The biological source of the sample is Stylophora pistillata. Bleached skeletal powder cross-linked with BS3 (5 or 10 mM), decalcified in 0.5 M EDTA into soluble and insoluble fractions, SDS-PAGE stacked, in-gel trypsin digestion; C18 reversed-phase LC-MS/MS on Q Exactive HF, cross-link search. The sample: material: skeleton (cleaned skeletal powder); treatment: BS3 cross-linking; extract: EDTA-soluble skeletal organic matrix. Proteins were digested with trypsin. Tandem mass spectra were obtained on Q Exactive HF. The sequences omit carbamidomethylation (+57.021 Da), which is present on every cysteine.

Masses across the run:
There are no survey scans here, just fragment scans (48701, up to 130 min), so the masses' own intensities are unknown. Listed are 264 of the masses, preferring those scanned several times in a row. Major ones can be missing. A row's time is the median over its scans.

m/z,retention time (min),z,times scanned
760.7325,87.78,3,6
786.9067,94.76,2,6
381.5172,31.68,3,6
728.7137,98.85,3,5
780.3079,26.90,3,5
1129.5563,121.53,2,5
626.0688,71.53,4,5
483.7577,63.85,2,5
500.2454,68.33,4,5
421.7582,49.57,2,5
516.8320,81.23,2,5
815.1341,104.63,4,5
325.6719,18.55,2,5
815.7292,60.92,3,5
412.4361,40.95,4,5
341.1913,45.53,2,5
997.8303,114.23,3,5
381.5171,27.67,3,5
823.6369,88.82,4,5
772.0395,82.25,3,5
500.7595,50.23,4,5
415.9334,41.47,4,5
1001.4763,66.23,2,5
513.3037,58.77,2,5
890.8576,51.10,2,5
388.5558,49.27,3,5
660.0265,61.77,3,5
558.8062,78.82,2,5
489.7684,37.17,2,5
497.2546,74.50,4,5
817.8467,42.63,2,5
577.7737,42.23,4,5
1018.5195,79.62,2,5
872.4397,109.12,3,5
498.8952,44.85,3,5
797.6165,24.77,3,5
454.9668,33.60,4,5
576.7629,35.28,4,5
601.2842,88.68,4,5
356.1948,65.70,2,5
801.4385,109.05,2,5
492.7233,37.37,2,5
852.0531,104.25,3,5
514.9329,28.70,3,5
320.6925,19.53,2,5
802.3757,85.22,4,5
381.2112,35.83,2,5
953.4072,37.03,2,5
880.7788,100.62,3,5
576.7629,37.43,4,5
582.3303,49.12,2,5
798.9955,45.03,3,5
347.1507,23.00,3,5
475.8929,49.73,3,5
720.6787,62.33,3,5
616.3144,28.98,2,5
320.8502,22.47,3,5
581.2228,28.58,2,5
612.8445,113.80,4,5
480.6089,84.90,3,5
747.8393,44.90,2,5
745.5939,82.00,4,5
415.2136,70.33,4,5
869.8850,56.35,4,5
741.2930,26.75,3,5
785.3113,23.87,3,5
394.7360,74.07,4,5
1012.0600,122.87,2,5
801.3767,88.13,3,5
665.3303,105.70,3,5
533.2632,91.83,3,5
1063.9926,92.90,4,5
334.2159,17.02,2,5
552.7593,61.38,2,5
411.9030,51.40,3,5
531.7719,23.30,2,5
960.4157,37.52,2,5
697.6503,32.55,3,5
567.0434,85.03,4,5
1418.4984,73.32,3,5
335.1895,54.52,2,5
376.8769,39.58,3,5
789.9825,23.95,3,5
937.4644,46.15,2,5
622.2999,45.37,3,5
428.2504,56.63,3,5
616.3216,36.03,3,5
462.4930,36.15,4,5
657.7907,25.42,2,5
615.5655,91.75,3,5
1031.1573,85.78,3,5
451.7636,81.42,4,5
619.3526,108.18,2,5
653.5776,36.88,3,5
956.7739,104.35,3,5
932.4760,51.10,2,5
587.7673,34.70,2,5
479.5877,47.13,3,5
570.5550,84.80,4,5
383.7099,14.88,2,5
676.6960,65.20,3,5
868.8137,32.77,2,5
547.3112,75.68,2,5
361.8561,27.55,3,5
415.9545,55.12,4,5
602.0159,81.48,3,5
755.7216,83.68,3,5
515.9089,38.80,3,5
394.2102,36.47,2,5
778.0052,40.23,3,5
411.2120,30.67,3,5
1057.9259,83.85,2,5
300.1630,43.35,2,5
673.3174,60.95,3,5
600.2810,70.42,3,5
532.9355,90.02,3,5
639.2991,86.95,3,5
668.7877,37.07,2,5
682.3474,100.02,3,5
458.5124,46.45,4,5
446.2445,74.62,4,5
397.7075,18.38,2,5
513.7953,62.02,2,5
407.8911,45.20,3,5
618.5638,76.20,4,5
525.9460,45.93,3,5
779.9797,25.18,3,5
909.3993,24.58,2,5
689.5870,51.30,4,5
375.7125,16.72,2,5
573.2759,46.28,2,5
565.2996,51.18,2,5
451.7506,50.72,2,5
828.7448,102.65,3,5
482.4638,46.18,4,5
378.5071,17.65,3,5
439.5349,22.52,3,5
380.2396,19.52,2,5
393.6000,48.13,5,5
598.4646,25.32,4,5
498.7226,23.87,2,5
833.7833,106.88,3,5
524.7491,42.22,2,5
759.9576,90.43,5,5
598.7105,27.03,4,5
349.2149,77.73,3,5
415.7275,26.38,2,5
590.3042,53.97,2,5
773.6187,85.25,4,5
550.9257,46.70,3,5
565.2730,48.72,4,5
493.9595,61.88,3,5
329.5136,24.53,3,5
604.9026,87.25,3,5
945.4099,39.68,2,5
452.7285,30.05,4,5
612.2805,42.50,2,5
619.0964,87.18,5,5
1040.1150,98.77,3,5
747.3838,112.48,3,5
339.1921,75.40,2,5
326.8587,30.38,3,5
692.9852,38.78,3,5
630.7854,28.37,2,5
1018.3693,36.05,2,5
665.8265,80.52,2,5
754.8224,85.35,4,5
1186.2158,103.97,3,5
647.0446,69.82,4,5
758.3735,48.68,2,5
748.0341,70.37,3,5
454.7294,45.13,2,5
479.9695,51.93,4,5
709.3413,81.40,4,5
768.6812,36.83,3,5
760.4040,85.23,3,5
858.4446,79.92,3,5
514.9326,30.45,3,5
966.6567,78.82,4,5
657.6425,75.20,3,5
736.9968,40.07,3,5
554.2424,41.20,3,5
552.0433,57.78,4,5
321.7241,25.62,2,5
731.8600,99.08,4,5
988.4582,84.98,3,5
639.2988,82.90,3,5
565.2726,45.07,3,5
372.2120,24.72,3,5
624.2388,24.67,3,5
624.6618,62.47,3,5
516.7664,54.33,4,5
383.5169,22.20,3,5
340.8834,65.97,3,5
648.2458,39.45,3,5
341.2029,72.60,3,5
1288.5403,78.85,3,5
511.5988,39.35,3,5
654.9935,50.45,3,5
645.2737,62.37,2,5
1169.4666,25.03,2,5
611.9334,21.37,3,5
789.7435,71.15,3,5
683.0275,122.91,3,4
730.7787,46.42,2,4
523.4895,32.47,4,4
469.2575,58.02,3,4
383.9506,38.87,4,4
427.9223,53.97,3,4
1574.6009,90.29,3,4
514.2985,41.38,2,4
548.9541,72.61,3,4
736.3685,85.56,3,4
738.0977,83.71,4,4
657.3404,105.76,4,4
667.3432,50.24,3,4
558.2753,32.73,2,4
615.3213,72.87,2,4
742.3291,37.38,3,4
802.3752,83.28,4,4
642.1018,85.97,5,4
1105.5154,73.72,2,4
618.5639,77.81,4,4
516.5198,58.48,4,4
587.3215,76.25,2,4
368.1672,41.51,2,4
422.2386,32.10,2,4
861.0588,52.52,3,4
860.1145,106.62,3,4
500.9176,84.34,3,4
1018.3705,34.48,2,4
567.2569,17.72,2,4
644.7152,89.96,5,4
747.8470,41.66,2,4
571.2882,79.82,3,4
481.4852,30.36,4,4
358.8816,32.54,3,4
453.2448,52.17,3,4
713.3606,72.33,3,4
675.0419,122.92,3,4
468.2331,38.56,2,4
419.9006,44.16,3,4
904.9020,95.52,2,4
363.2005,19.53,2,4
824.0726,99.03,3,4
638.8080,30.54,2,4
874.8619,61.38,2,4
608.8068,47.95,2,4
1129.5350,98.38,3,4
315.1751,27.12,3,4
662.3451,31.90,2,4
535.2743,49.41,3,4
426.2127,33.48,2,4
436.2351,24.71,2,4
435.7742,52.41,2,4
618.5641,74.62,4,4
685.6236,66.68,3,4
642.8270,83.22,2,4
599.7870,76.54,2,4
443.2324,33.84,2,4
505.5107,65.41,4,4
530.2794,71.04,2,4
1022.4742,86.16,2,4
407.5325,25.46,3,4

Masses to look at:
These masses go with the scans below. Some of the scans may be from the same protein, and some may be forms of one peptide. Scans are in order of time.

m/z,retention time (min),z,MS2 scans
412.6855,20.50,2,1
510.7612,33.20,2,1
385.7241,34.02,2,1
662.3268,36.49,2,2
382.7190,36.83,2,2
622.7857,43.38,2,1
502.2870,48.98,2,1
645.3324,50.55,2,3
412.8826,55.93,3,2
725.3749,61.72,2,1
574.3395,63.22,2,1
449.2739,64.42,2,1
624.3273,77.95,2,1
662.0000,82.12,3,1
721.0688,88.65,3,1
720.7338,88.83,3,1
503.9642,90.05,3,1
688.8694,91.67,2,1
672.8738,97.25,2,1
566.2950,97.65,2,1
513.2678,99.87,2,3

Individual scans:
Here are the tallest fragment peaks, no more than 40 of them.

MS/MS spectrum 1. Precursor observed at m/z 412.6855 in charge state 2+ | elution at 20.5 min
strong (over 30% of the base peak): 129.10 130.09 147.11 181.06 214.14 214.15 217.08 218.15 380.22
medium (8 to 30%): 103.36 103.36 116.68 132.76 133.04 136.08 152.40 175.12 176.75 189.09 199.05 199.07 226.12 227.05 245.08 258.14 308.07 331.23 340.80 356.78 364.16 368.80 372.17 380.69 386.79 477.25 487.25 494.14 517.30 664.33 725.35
Assigned peaks: 129.10 -> y1-H2O, 130.09 -> y1-NH3, 133.04 -> a1, 147.11 -> y1, 218.15 -> y2, 308.07 -> b2, 331.23 -> y3, 380.69 -> precursor-CH4SO++, 494.14 -> b4, 517.30 -> y5, 664.33 -> y6
Best match: CM[Oxidation]ADIAK
Confidence in the match: almost certain
Alternatives: n/a
Protein: Golgi apparatus protein 1 (GLG1, A0A2B4RWU0)

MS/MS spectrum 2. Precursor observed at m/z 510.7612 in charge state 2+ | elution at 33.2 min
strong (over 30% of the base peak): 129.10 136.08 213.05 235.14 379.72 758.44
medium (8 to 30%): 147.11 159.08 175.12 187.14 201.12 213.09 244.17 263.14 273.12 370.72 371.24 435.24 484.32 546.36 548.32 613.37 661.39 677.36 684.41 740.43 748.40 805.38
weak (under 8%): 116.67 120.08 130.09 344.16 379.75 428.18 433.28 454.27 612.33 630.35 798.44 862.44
Assigned peaks: 159.08 -> b2, 175.12 -> y1, 273.12 -> b3, 344.16 -> b4, 371.24 -> y3-CH4SO, 435.24 -> y3, 484.32 -> y4-CH4SO, 548.32 -> y4, 613.37 -> y5-CH4SO, 677.36 -> y5, 684.41 -> y6-CH4SO, 748.40 -> y6, 798.44 -> y7-CH4SO, 862.44 -> y7
Best match: TGNAEIIM[Oxidation]R
Confidence in the match: almost certain
Alternatives: n/a
Protein: Collagen alpha-2(VI) chain (Col6a2, A0A2B4RQ72)

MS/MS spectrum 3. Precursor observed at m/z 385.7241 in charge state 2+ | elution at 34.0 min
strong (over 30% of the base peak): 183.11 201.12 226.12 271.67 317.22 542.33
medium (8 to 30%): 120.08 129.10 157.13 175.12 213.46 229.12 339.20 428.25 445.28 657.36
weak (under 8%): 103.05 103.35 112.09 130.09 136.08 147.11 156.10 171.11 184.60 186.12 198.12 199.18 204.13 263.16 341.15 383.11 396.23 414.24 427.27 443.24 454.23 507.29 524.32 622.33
Assigned peaks: 129.10 -> y1-H2O, 130.09 -> y1-NH3, 147.11 -> y1, 171.11 -> internal LG, 186.12 -> y2-H2O, 198.12 -> internal PQ-CO, 201.12 -> a2, 204.13 -> y2, 226.12 -> internal PQ, 229.12 -> b2, 263.16 -> y5-NH3++, 271.67 -> y5++, 317.22 -> y3, 339.20 -> internal PQL, 341.15 -> internal DPQ, 396.23 -> internal PQLG, 427.27 -> y4-H2O, 428.25 -> y4-NH3, 445.28 -> y4, 454.23 -> b4, 542.33 -> y5, 657.36 -> y6
Best match: LDPQLGK
Confidence in the match: highly likely
Alternatives: n/a
Protein: Golgi apparatus protein 1 (GLG1, A0A2B4RWU0)

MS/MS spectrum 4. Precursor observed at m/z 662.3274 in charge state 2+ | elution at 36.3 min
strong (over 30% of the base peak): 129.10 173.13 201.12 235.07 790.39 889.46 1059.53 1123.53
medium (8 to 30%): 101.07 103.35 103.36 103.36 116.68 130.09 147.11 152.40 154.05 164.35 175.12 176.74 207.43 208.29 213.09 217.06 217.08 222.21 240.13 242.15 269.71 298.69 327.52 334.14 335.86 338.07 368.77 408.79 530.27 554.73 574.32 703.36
Assigned peaks: 101.07 -> immonium Q, 129.10 -> y1-H2O, 130.09 -> y1-NH3, 147.11 -> y1, 173.13 -> a2, 201.12 -> b2, 217.06 -> internal SM[Oxidation]-H2O, 217.08 -> internal SE, 235.07 -> internal SM[Oxidation], 242.15 -> internal QL, 334.14 -> internal VSM[Oxidation], 574.32 -> y5, 703.36 -> y6, 790.39 -> y7, 889.46 -> y8, 1059.53 -> y10-CH4SO, 1123.53 -> y10
Best match: TVSM[Oxidation]VSEGQLEK
Confidence in the match: almost certain
Alternatives: n/a
Protein: Protocadherin Fat 4 (Fat4, A0A2B4S1B7)

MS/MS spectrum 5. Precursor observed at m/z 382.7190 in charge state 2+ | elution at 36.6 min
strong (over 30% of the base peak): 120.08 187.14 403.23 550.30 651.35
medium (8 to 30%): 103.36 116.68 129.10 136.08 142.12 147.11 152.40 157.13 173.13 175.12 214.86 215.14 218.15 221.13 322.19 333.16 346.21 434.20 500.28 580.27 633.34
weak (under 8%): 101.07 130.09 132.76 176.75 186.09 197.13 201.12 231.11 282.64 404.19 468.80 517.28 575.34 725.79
Assigned peaks: 101.07 -> immonium Q, 120.08 -> immonium F, 129.10 -> y1-H2O, 130.09 -> y1-NH3, 147.11 -> y1, 186.09 -> internal GQ, 187.14 -> a2, 197.13 -> b2-H2O, 201.12 -> y2-NH3, 215.14 -> b2, 218.15 -> y2, 333.16 -> internal FGQ, 346.21 -> y3, 403.23 -> y4, 404.19 -> internal FGQA, 434.20 -> internal TFGQ, 550.30 -> y5, 633.34 -> y6-H2O, 651.35 -> y6
Best match: ITFGQAK
Confidence in the match: almost certain
Alternatives: n/a
Protein: Golgi apparatus protein 1 (GLG1, A0A2B4RWU0)

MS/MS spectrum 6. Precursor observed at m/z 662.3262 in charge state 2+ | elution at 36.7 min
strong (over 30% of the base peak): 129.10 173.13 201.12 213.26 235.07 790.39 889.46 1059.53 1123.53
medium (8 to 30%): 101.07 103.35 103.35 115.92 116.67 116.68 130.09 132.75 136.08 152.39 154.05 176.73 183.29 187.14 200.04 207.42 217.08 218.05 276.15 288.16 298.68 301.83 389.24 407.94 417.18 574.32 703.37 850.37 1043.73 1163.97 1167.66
Same precursor as scan 4 and at about the same time. Recurring here: that scan's b2, y5, y6, y7, y8 and y10.
Assigned peaks: 101.07 -> immonium Q, 129.10 -> y1-H2O, 130.09 -> y1-NH3, 173.13 -> a2, 201.12 -> b2, 217.08 -> internal SE, 235.07 -> internal SM[Oxidation], 276.15 -> y2, 288.16 -> b3, 389.24 -> y3, 417.18 -> b4-H2O, 574.32 -> y5, 703.37 -> y6, 790.39 -> y7, 889.46 -> y8, 1059.53 -> y10-CH4SO, 1123.53 -> y10
Best match: TVSM[Oxidation]VSEGQLEK
Confidence in the match: almost certain
Alternatives: n/a
Protein: Protocadherin Fat 4 (Fat4, A0A2B4S1B7)

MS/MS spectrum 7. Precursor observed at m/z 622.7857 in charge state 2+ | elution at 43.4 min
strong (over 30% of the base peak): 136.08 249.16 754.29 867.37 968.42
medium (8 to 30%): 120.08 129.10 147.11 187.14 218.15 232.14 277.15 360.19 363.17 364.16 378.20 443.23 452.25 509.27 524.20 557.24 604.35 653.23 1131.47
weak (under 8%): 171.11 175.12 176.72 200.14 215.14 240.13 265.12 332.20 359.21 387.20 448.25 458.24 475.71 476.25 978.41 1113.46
Assigned peaks: 129.10 -> y1-H2O, 136.08 -> immonium Y, 147.11 -> y1, 187.14 -> internal TI-CO, 215.14 -> internal TI, 249.16 -> a2, 265.12 -> internal YT, 277.15 -> b2, 360.19 -> b3-H2O, 364.16 -> y3, 378.20 -> b3, 475.71 -> y8-H2O++, 524.20 -> y4, 557.24 -> y9-H2O++, 653.23 -> y5, 754.29 -> y6, 867.37 -> y7, 968.42 -> y8, 1113.46 -> y9-H2O, 1131.47 -> y9
Best match: IYTITECGCK
Confidence in the match: almost certain
Alternatives: n/a
Protein: Uncharacterized protein (AWC38_SpisGene15195, A0A2B4RVX1)

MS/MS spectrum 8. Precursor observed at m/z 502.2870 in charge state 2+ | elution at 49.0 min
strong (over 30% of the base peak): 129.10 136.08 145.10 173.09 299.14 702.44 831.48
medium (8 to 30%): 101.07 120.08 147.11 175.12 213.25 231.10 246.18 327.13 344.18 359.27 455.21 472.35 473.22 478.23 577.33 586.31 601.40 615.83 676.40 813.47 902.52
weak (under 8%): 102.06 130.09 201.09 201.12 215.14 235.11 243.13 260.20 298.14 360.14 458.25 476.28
Assigned peaks: 102.06 -> immonium E, 129.10 -> y1-H2O, 130.09 -> y1-NH3, 145.10 -> a2, 147.11 -> y1, 173.09 -> b2, 201.09 -> internal AE, 215.14 -> internal EL-CO, 231.10 -> internal ET, 243.13 -> internal EL, 246.18 -> y2, 344.18 -> internal TEL, 359.27 -> y3, 360.14 -> internal ETE, 472.35 -> y4, 473.22 -> internal ETEL, 601.40 -> y5, 702.44 -> y6, 813.47 -> y7-H2O, 831.48 -> y7, 902.52 -> y8
Best match: TAETELIVK
Confidence in the match: almost certain
Alternatives: n/a
Protein: Protocadherin Fat 4 (Fat4, A0A2B4S1B7)

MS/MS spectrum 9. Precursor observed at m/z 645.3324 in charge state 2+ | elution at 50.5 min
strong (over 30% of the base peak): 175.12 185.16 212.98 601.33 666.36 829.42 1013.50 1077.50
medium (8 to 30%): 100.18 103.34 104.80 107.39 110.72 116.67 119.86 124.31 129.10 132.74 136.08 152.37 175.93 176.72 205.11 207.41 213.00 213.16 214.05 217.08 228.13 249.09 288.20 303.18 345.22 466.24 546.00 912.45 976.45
Assigned peaks: 136.08 -> immonium Y, 175.12 -> y1, 185.16 -> a2, 213.16 -> b2, 249.09 -> internal TM[Oxidation], 303.18 -> y2, 466.24 -> y3, 666.36 -> y5, 829.42 -> y6, 912.45 -> y7-CH4SO, 976.45 -> y7, 1013.50 -> y8-CH4SO, 1077.50 -> y8
Best match: VITM[Oxidation]YTVYQR
Confidence in the match: almost certain
Alternatives: n/a
Protein: Neural cell adhesion molecule 1 (Ncam1, A0A2B4R7P0)

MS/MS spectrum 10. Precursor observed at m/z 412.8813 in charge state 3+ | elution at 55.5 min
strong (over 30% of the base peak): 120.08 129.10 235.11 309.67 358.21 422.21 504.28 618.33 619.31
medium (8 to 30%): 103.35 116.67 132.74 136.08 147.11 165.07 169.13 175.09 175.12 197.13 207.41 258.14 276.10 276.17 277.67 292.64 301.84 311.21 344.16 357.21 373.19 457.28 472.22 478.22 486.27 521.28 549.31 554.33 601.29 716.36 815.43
Assigned peaks: 120.08 -> immonium F, 129.10 -> y1-H2O, 147.11 -> y1, 169.13 -> internal PV-CO, 197.13 -> internal PV, 235.11 -> a2, 258.14 -> y2-NH3, 276.10 -> internal M[Oxidation]Q, 276.17 -> internal FK, 277.67 -> y5-CH4SO++, 309.67 -> y5++, 344.16 -> internal PVM[Oxidation], 357.21 -> internal KLD, 358.21 -> y3-CH4SO, 373.19 -> b3-H2O, 422.21 -> y3, 457.28 -> y4-CH4SO, 472.22 -> internal PVM[Oxidation]Q, 486.27 -> b4-H2O, 504.28 -> b4, 521.28 -> y4, 554.33 -> y5-CH4SO, 601.29 -> b5-H2O, 618.33 -> y5, 619.31 -> b5, 716.36 -> b6, 815.43 -> b7
Best match: DFKLDPVM[Oxidation]QK
Confidence in the match: almost certain
Alternatives: n/a
Protein: Golgi apparatus protein 1 (GLG1, A0A2B4RWU0)

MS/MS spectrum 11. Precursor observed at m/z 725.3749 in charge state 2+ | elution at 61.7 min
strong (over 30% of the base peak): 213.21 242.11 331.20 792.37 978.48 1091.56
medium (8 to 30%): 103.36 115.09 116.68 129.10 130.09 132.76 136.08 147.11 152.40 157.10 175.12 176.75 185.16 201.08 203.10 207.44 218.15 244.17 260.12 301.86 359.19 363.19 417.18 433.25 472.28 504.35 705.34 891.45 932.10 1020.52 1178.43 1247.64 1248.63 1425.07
Assigned peaks: 129.10 -> y1-H2O, 130.09 -> y1-NH3, 147.11 -> y1, 157.10 -> internal GV, 203.10 -> b2, 242.11 -> b3-H2O, 260.12 -> b3, 331.20 -> a4, 359.19 -> b4, 363.19 -> y3, 472.28 -> b5, 705.34 -> y7, 792.37 -> y8, 891.45 -> y9, 978.48 -> y10, 1091.56 -> y11, 1247.64 -> y13
Best match: TTGVLSVSGGLDSEK
Confidence in the match: almost certain
Alternatives: n/a
Protein: Protocadherin Fat 4 (Fat4, A0A2B4S1B7)

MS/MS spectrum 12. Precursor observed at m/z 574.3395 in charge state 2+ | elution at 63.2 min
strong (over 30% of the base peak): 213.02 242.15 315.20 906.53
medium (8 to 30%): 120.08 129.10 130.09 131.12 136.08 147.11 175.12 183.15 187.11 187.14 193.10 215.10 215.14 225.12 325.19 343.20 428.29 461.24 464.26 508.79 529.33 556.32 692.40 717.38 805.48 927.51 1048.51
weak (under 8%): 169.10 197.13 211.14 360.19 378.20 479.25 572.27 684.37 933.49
Assigned peaks: 129.10 -> y1-H2O, 130.09 -> y1-NH3, 136.08 -> immonium Y, 147.11 -> y1, 169.10 -> internal PA, 183.15 -> internal IP-CO, 187.14 -> internal TI-CO, 197.13 -> internal TI-H2O, 211.14 -> internal IP, 215.14 -> internal TI, 225.12 -> b2-NH3, 242.15 -> b2, 315.20 -> y3, 325.19 -> b3-H2O, 343.20 -> b3, 360.19 -> internal TIY-H2O, 378.20 -> internal TIY, 428.29 -> y4, 479.25 -> internal TIYT, 508.79 -> y9-H2O++, 529.33 -> y5, 692.40 -> y6, 805.48 -> y7, 906.53 -> y8
Best match: IQTIYTIPAK
Confidence in the match: almost certain
Alternatives: n/a
Protein: Protocadherin Fat 4 (Fat4, A0A2B4S1B7)

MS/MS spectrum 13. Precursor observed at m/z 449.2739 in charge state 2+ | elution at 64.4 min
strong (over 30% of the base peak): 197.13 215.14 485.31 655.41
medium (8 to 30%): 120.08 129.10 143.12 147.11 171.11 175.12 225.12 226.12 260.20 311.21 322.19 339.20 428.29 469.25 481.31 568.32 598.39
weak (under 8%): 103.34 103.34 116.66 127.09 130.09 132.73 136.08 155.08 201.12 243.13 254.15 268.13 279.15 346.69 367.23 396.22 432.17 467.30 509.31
Assigned peaks: 127.09 -> internal GP-CO, 129.10 -> y1-H2O, 130.09 -> y1-NH3, 143.12 -> internal LG-CO, 147.11 -> y1, 155.08 -> internal GP, 171.11 -> internal LG, 215.14 -> a2, 225.12 -> b2-H2O, 226.12 -> internal GPA, 243.13 -> b2, 260.20 -> y2, 339.20 -> internal LGPA, 428.29 -> y4, 485.31 -> y5, 598.39 -> y6, 655.41 -> y7
Best match: ELGLGPALK
Confidence in the match: almost certain
Alternatives: n/a
Protein: Deleted in malignant brain tumors 1 protein (Dmbt1, A0A2B4T149)

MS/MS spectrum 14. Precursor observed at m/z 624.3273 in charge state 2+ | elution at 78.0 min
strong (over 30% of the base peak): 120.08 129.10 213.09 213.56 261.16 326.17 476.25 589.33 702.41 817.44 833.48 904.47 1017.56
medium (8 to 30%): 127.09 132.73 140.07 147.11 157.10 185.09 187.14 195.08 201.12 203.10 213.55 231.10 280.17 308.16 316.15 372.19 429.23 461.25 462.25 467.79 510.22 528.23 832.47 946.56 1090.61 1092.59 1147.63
Assigned peaks: 129.10 -> y1-H2O, 147.11 -> y1, 201.12 -> internal LS, 203.10 -> a2, 213.09 -> b2-H2O, 231.10 -> b2, 261.16 -> y2, 316.15 -> internal LSD, 326.17 -> b3-H2O, 372.19 -> y3-NH3, 429.23 -> internal LSDL, 476.25 -> y4, 528.23 -> b5-H2O, 589.33 -> y5, 702.41 -> y6, 817.44 -> y7, 904.47 -> y8, 1017.56 -> y9
Best match: ETLSDLLSQNK
Confidence in the match: almost certain
Alternatives: n/a
Protein: Protocadherin Fat 4 (Fat4, A0A2B4S1B7)

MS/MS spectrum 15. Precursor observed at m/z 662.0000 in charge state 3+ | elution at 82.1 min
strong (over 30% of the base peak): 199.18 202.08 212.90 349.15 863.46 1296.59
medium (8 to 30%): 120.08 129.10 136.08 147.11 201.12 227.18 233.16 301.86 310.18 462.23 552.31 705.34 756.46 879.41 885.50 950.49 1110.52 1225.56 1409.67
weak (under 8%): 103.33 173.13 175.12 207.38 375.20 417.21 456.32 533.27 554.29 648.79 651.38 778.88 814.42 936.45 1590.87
Assigned peaks: 120.08 -> immonium F, 129.10 -> y1-H2O, 136.08 -> immonium Y, 147.11 -> y1, 173.13 -> internal IS-CO, 199.18 -> a2, 201.12 -> internal IS, 202.08 -> internal SN, 227.18 -> b2, 310.18 -> y2, 349.15 -> internal SNF, 375.20 -> internal NFL, 462.23 -> internal ISNF, 552.31 -> y4, 554.29 -> internal PDVNK, 648.79 -> y11++, 651.38 -> y5, 705.34 -> y12++, 778.88 -> y13++, 863.46 -> y7, 879.41 -> y15++, 950.49 -> y8, 1110.52 -> y9, 1225.56 -> y10, 1296.59 -> y11, 1409.67 -> y12
Best match: LISNFLADCSPDVNKYK
Confidence in the match: almost certain
Alternatives: n/a
Protein: Golgi apparatus protein 1 (GLG1, A0A2B4RWU0)

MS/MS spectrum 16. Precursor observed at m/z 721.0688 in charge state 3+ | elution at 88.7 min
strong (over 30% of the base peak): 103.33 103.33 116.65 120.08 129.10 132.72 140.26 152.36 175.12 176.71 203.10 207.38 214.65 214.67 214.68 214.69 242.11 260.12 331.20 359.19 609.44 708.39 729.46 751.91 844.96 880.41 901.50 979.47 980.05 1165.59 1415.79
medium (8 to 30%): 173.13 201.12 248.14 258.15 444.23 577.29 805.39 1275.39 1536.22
Assigned peaks: 175.12 -> y1, 203.10 -> b2, 242.11 -> b3-H2O, 258.15 -> internal TGV, 260.12 -> b3, 331.20 -> a4, 359.19 -> b4, 708.39 -> y14++, 729.46 -> y7, 751.91 -> y15++, 844.96 -> y17++, 901.50 -> y18++, 1415.79 -> y14
Best match: TTGVLSVSGGLDSEKAGLVTLR isolated at M+1
Confidence in the match: highly likely
Alternatives: n/a
Protein: Protocadherin Fat 4 (Fat4, A0A2B4S1B7)

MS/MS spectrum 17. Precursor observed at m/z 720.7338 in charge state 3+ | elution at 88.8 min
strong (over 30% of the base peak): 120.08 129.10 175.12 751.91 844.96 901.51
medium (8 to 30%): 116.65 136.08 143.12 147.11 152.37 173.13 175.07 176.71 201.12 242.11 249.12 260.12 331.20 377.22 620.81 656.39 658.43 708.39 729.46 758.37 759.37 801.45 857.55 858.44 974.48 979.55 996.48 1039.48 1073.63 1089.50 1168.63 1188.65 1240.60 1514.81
Assigned peaks: 175.12 -> y1, 242.11 -> b3-H2O, 260.12 -> b3, 658.43 -> y6, 708.39 -> y14++, 729.46 -> y7, 751.91 -> y15++, 801.45 -> y16++, 844.96 -> y17++, 901.51 -> y18++, 979.55 -> y20++, 1073.63 -> y10, 1188.65 -> y11
Best match: TTGVLSVSGGLDSEKAGLVTLR
Confidence in the match: almost certain
Alternatives: n/a
Protein: Protocadherin Fat 4 (Fat4, A0A2B4S1B7)

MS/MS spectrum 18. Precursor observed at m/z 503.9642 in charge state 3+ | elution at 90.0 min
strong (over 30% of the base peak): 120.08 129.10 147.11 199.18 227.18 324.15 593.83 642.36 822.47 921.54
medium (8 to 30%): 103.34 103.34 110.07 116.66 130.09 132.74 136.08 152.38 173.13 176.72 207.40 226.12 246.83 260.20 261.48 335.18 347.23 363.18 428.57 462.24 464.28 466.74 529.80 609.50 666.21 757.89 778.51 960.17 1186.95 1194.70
Assigned peaks: 110.07 -> immonium H, 120.08 -> immonium F, 129.10 -> y1-H2O, 130.09 -> y1-NH3, 147.11 -> y1, 199.18 -> a2, 226.12 -> internal PAG, 227.18 -> b2, 260.20 -> y2, 347.23 -> y3, 363.18 -> internal PAGH, 428.57 -> y12+++, 462.24 -> internal PAGHV, 529.80 -> y9++, 593.83 -> y11++, 642.36 -> y12++, 822.47 -> y7, 921.54 -> y8
Best match: ILPAGHVSQLFSIK
Confidence in the match: almost certain
Alternatives: n/a
Protein: Protocadherin Fat 4 (Fat4, A0A2B4S1B7)

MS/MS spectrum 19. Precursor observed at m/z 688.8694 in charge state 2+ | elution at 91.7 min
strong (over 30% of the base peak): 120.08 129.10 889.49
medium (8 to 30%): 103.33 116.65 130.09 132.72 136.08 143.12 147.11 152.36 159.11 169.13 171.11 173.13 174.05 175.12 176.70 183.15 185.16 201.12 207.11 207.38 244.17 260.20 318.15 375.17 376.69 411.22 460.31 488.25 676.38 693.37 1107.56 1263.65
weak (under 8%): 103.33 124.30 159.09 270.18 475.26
Assigned peaks: 120.08 -> immonium F, 143.12 -> a2, 159.09 -> immonium W, 171.11 -> b2, 175.12 -> y1, 270.18 -> b3, 318.15 -> internal VW[Dioxidation], 375.17 -> internal GVW[Dioxidation], 475.26 -> y5, 488.25 -> b4, 693.37 -> y7, 889.49 -> y9, 1107.56 -> y10, 1263.65 -> y12
Best match: IGVW[Dioxidation]PVAFTGAAR
Confidence in the match: highly likely
Alternatives: n/a
Protein: Galactosylgalactosylxylosylprotein 3-beta-glucuronosyltransferase (B3GAT3, A0A2B4RJV4)

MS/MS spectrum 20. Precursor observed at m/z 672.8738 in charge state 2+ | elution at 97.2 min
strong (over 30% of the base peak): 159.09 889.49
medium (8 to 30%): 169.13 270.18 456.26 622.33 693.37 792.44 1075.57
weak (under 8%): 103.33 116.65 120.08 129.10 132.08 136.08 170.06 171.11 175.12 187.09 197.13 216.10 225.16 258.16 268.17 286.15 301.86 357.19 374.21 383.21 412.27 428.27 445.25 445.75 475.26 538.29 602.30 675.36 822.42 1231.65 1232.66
Against scan 19, this peptide measures about 31.99 Da lighter. The peaks in common include that scan's b2, b3, y1, y5, y7 and y9. Moved by the same mass: scan 19's b4 to 456.26, y10 to 1075.57, y12 to 1231.65.
Assigned peaks: 120.08 -> immonium F, 159.09 -> immonium W, 169.13 -> internal PV-CO, 171.11 -> b2, 175.12 -> y1, 197.13 -> internal PV, 258.16 -> internal VW-CO, 268.17 -> internal PVA, 270.18 -> b3, 286.15 -> internal VW, 357.19 -> y4-NH3, 374.21 -> y4, 383.21 -> internal VWP, 428.27 -> a4, 445.25 -> y9++, 456.26 -> b4, 475.26 -> y5, 538.29 -> y10++, 622.33 -> y6, 675.36 -> y7-H2O, 693.37 -> y7, 792.44 -> y8, 889.49 -> y9, 1075.57 -> y10, 1231.65 -> y12, 1232.66 -> y12 iso1
Best match: IGVWPVAFTGAAR
Confidence in the match: almost certain
Alternatives: n/a
Protein: Galactosylgalactosylxylosylprotein 3-beta-glucuronosyltransferase (B3GAT3, A0A2B4RJV4)

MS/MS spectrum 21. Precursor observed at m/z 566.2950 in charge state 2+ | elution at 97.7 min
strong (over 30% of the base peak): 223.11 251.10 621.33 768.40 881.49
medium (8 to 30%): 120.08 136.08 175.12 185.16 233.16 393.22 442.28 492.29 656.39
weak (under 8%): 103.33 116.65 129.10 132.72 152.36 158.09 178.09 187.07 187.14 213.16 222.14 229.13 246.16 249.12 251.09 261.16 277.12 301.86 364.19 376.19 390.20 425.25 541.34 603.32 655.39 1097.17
Assigned peaks: 120.08 -> immonium F, 136.08 -> immonium Y, 158.09 -> y1-NH3, 175.12 -> y1, 223.11 -> a2, 229.13 -> y2-NH3, 233.16 -> internal IF-CO, 246.16 -> y2, 249.12 -> internal FE-CO, 251.10 -> b2, 261.16 -> internal IF, 277.12 -> internal FE, 364.19 -> b3, 376.19 -> y3-NH3, 390.20 -> internal IFE, 393.22 -> y3, 492.29 -> y4, 603.32 -> y5-H2O, 621.33 -> y5, 768.40 -> y6, 881.49 -> y7
Best match: SYIFEVFAR
Confidence in the match: almost certain
Alternatives: n/a
Protein: Protocadherin Fat 4 (Fat4, A0A2B4S1B7)

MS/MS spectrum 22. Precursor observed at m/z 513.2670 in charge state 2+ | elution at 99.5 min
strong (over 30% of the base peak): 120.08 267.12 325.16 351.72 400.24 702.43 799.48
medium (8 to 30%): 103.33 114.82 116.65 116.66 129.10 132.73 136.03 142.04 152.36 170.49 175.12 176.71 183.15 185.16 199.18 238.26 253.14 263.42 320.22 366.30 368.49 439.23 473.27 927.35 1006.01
Assigned peaks: none made
Best match: unassigned

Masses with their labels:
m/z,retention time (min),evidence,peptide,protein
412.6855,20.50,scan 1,CM[Oxidation]ADIAK,GLG1
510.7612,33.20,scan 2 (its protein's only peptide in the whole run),TGNAEIIM[Oxidation]R,Col6a2 (rests on one peptide)
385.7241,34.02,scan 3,LDPQLGK,GLG1
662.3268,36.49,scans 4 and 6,TVSM[Oxidation]VSEGQLEK,Fat4
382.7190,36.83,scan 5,ITFGQAK,GLG1
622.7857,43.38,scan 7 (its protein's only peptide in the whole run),IYTITECGCK,Uncharacterized protein (A0A2B4RVX1) (rests on one peptide)
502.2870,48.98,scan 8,TAETELIVK,Fat4
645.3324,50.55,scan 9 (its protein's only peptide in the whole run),VITM[Oxidation]YTVYQR,Ncam1 (rests on one peptide)
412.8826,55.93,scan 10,DFKLDPVM[Oxidation]QK,GLG1
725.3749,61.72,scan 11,TTGVLSVSGGLDSEK,Fat4
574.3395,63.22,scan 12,IQTIYTIPAK,Fat4
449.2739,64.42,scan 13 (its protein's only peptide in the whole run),ELGLGPALK,Dmbt1 (rests on one peptide)
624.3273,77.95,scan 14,ETLSDLLSQNK,Fat4
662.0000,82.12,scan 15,LISNFLADCSPDVNKYK,GLG1
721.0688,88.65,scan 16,TTGVLSVSGGLDSEKAGLVTLR isolated at M+1,Fat4
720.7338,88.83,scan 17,TTGVLSVSGGLDSEKAGLVTLR,Fat4
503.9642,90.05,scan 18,ILPAGHVSQLFSIK,Fat4
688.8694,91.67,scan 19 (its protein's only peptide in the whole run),IGVW[Dioxidation]PVAFTGAAR,B3GAT3 (rests on one peptide)
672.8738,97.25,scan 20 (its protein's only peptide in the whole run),IGVWPVAFTGAAR,B3GAT3 (rests on one peptide)
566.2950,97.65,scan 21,SYIFEVFAR,Fat4
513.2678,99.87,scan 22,unlabelled,-

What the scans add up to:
- Scans 1, 3, 5, 10 and 15: 5 peptides of Golgi apparatus protein 1 (GLG1, A0A2B4RWU0). These scans cover residues 206-222, 705-714, 970-976, 981-987 and 1078-1084 of its 1309 residues.
- Scans 4, 6, 8, 11, 12, 14, 16, 17, 18 and 21: 8 peptides of Protocadherin Fat 4 (Fat4, A0A2B4S1B7). These scans cover residues 311-319, 348-357, 2322-2330, 3301-3322, 3691-3704, 3729-3739 and 4029-4040 of its 4890 residues.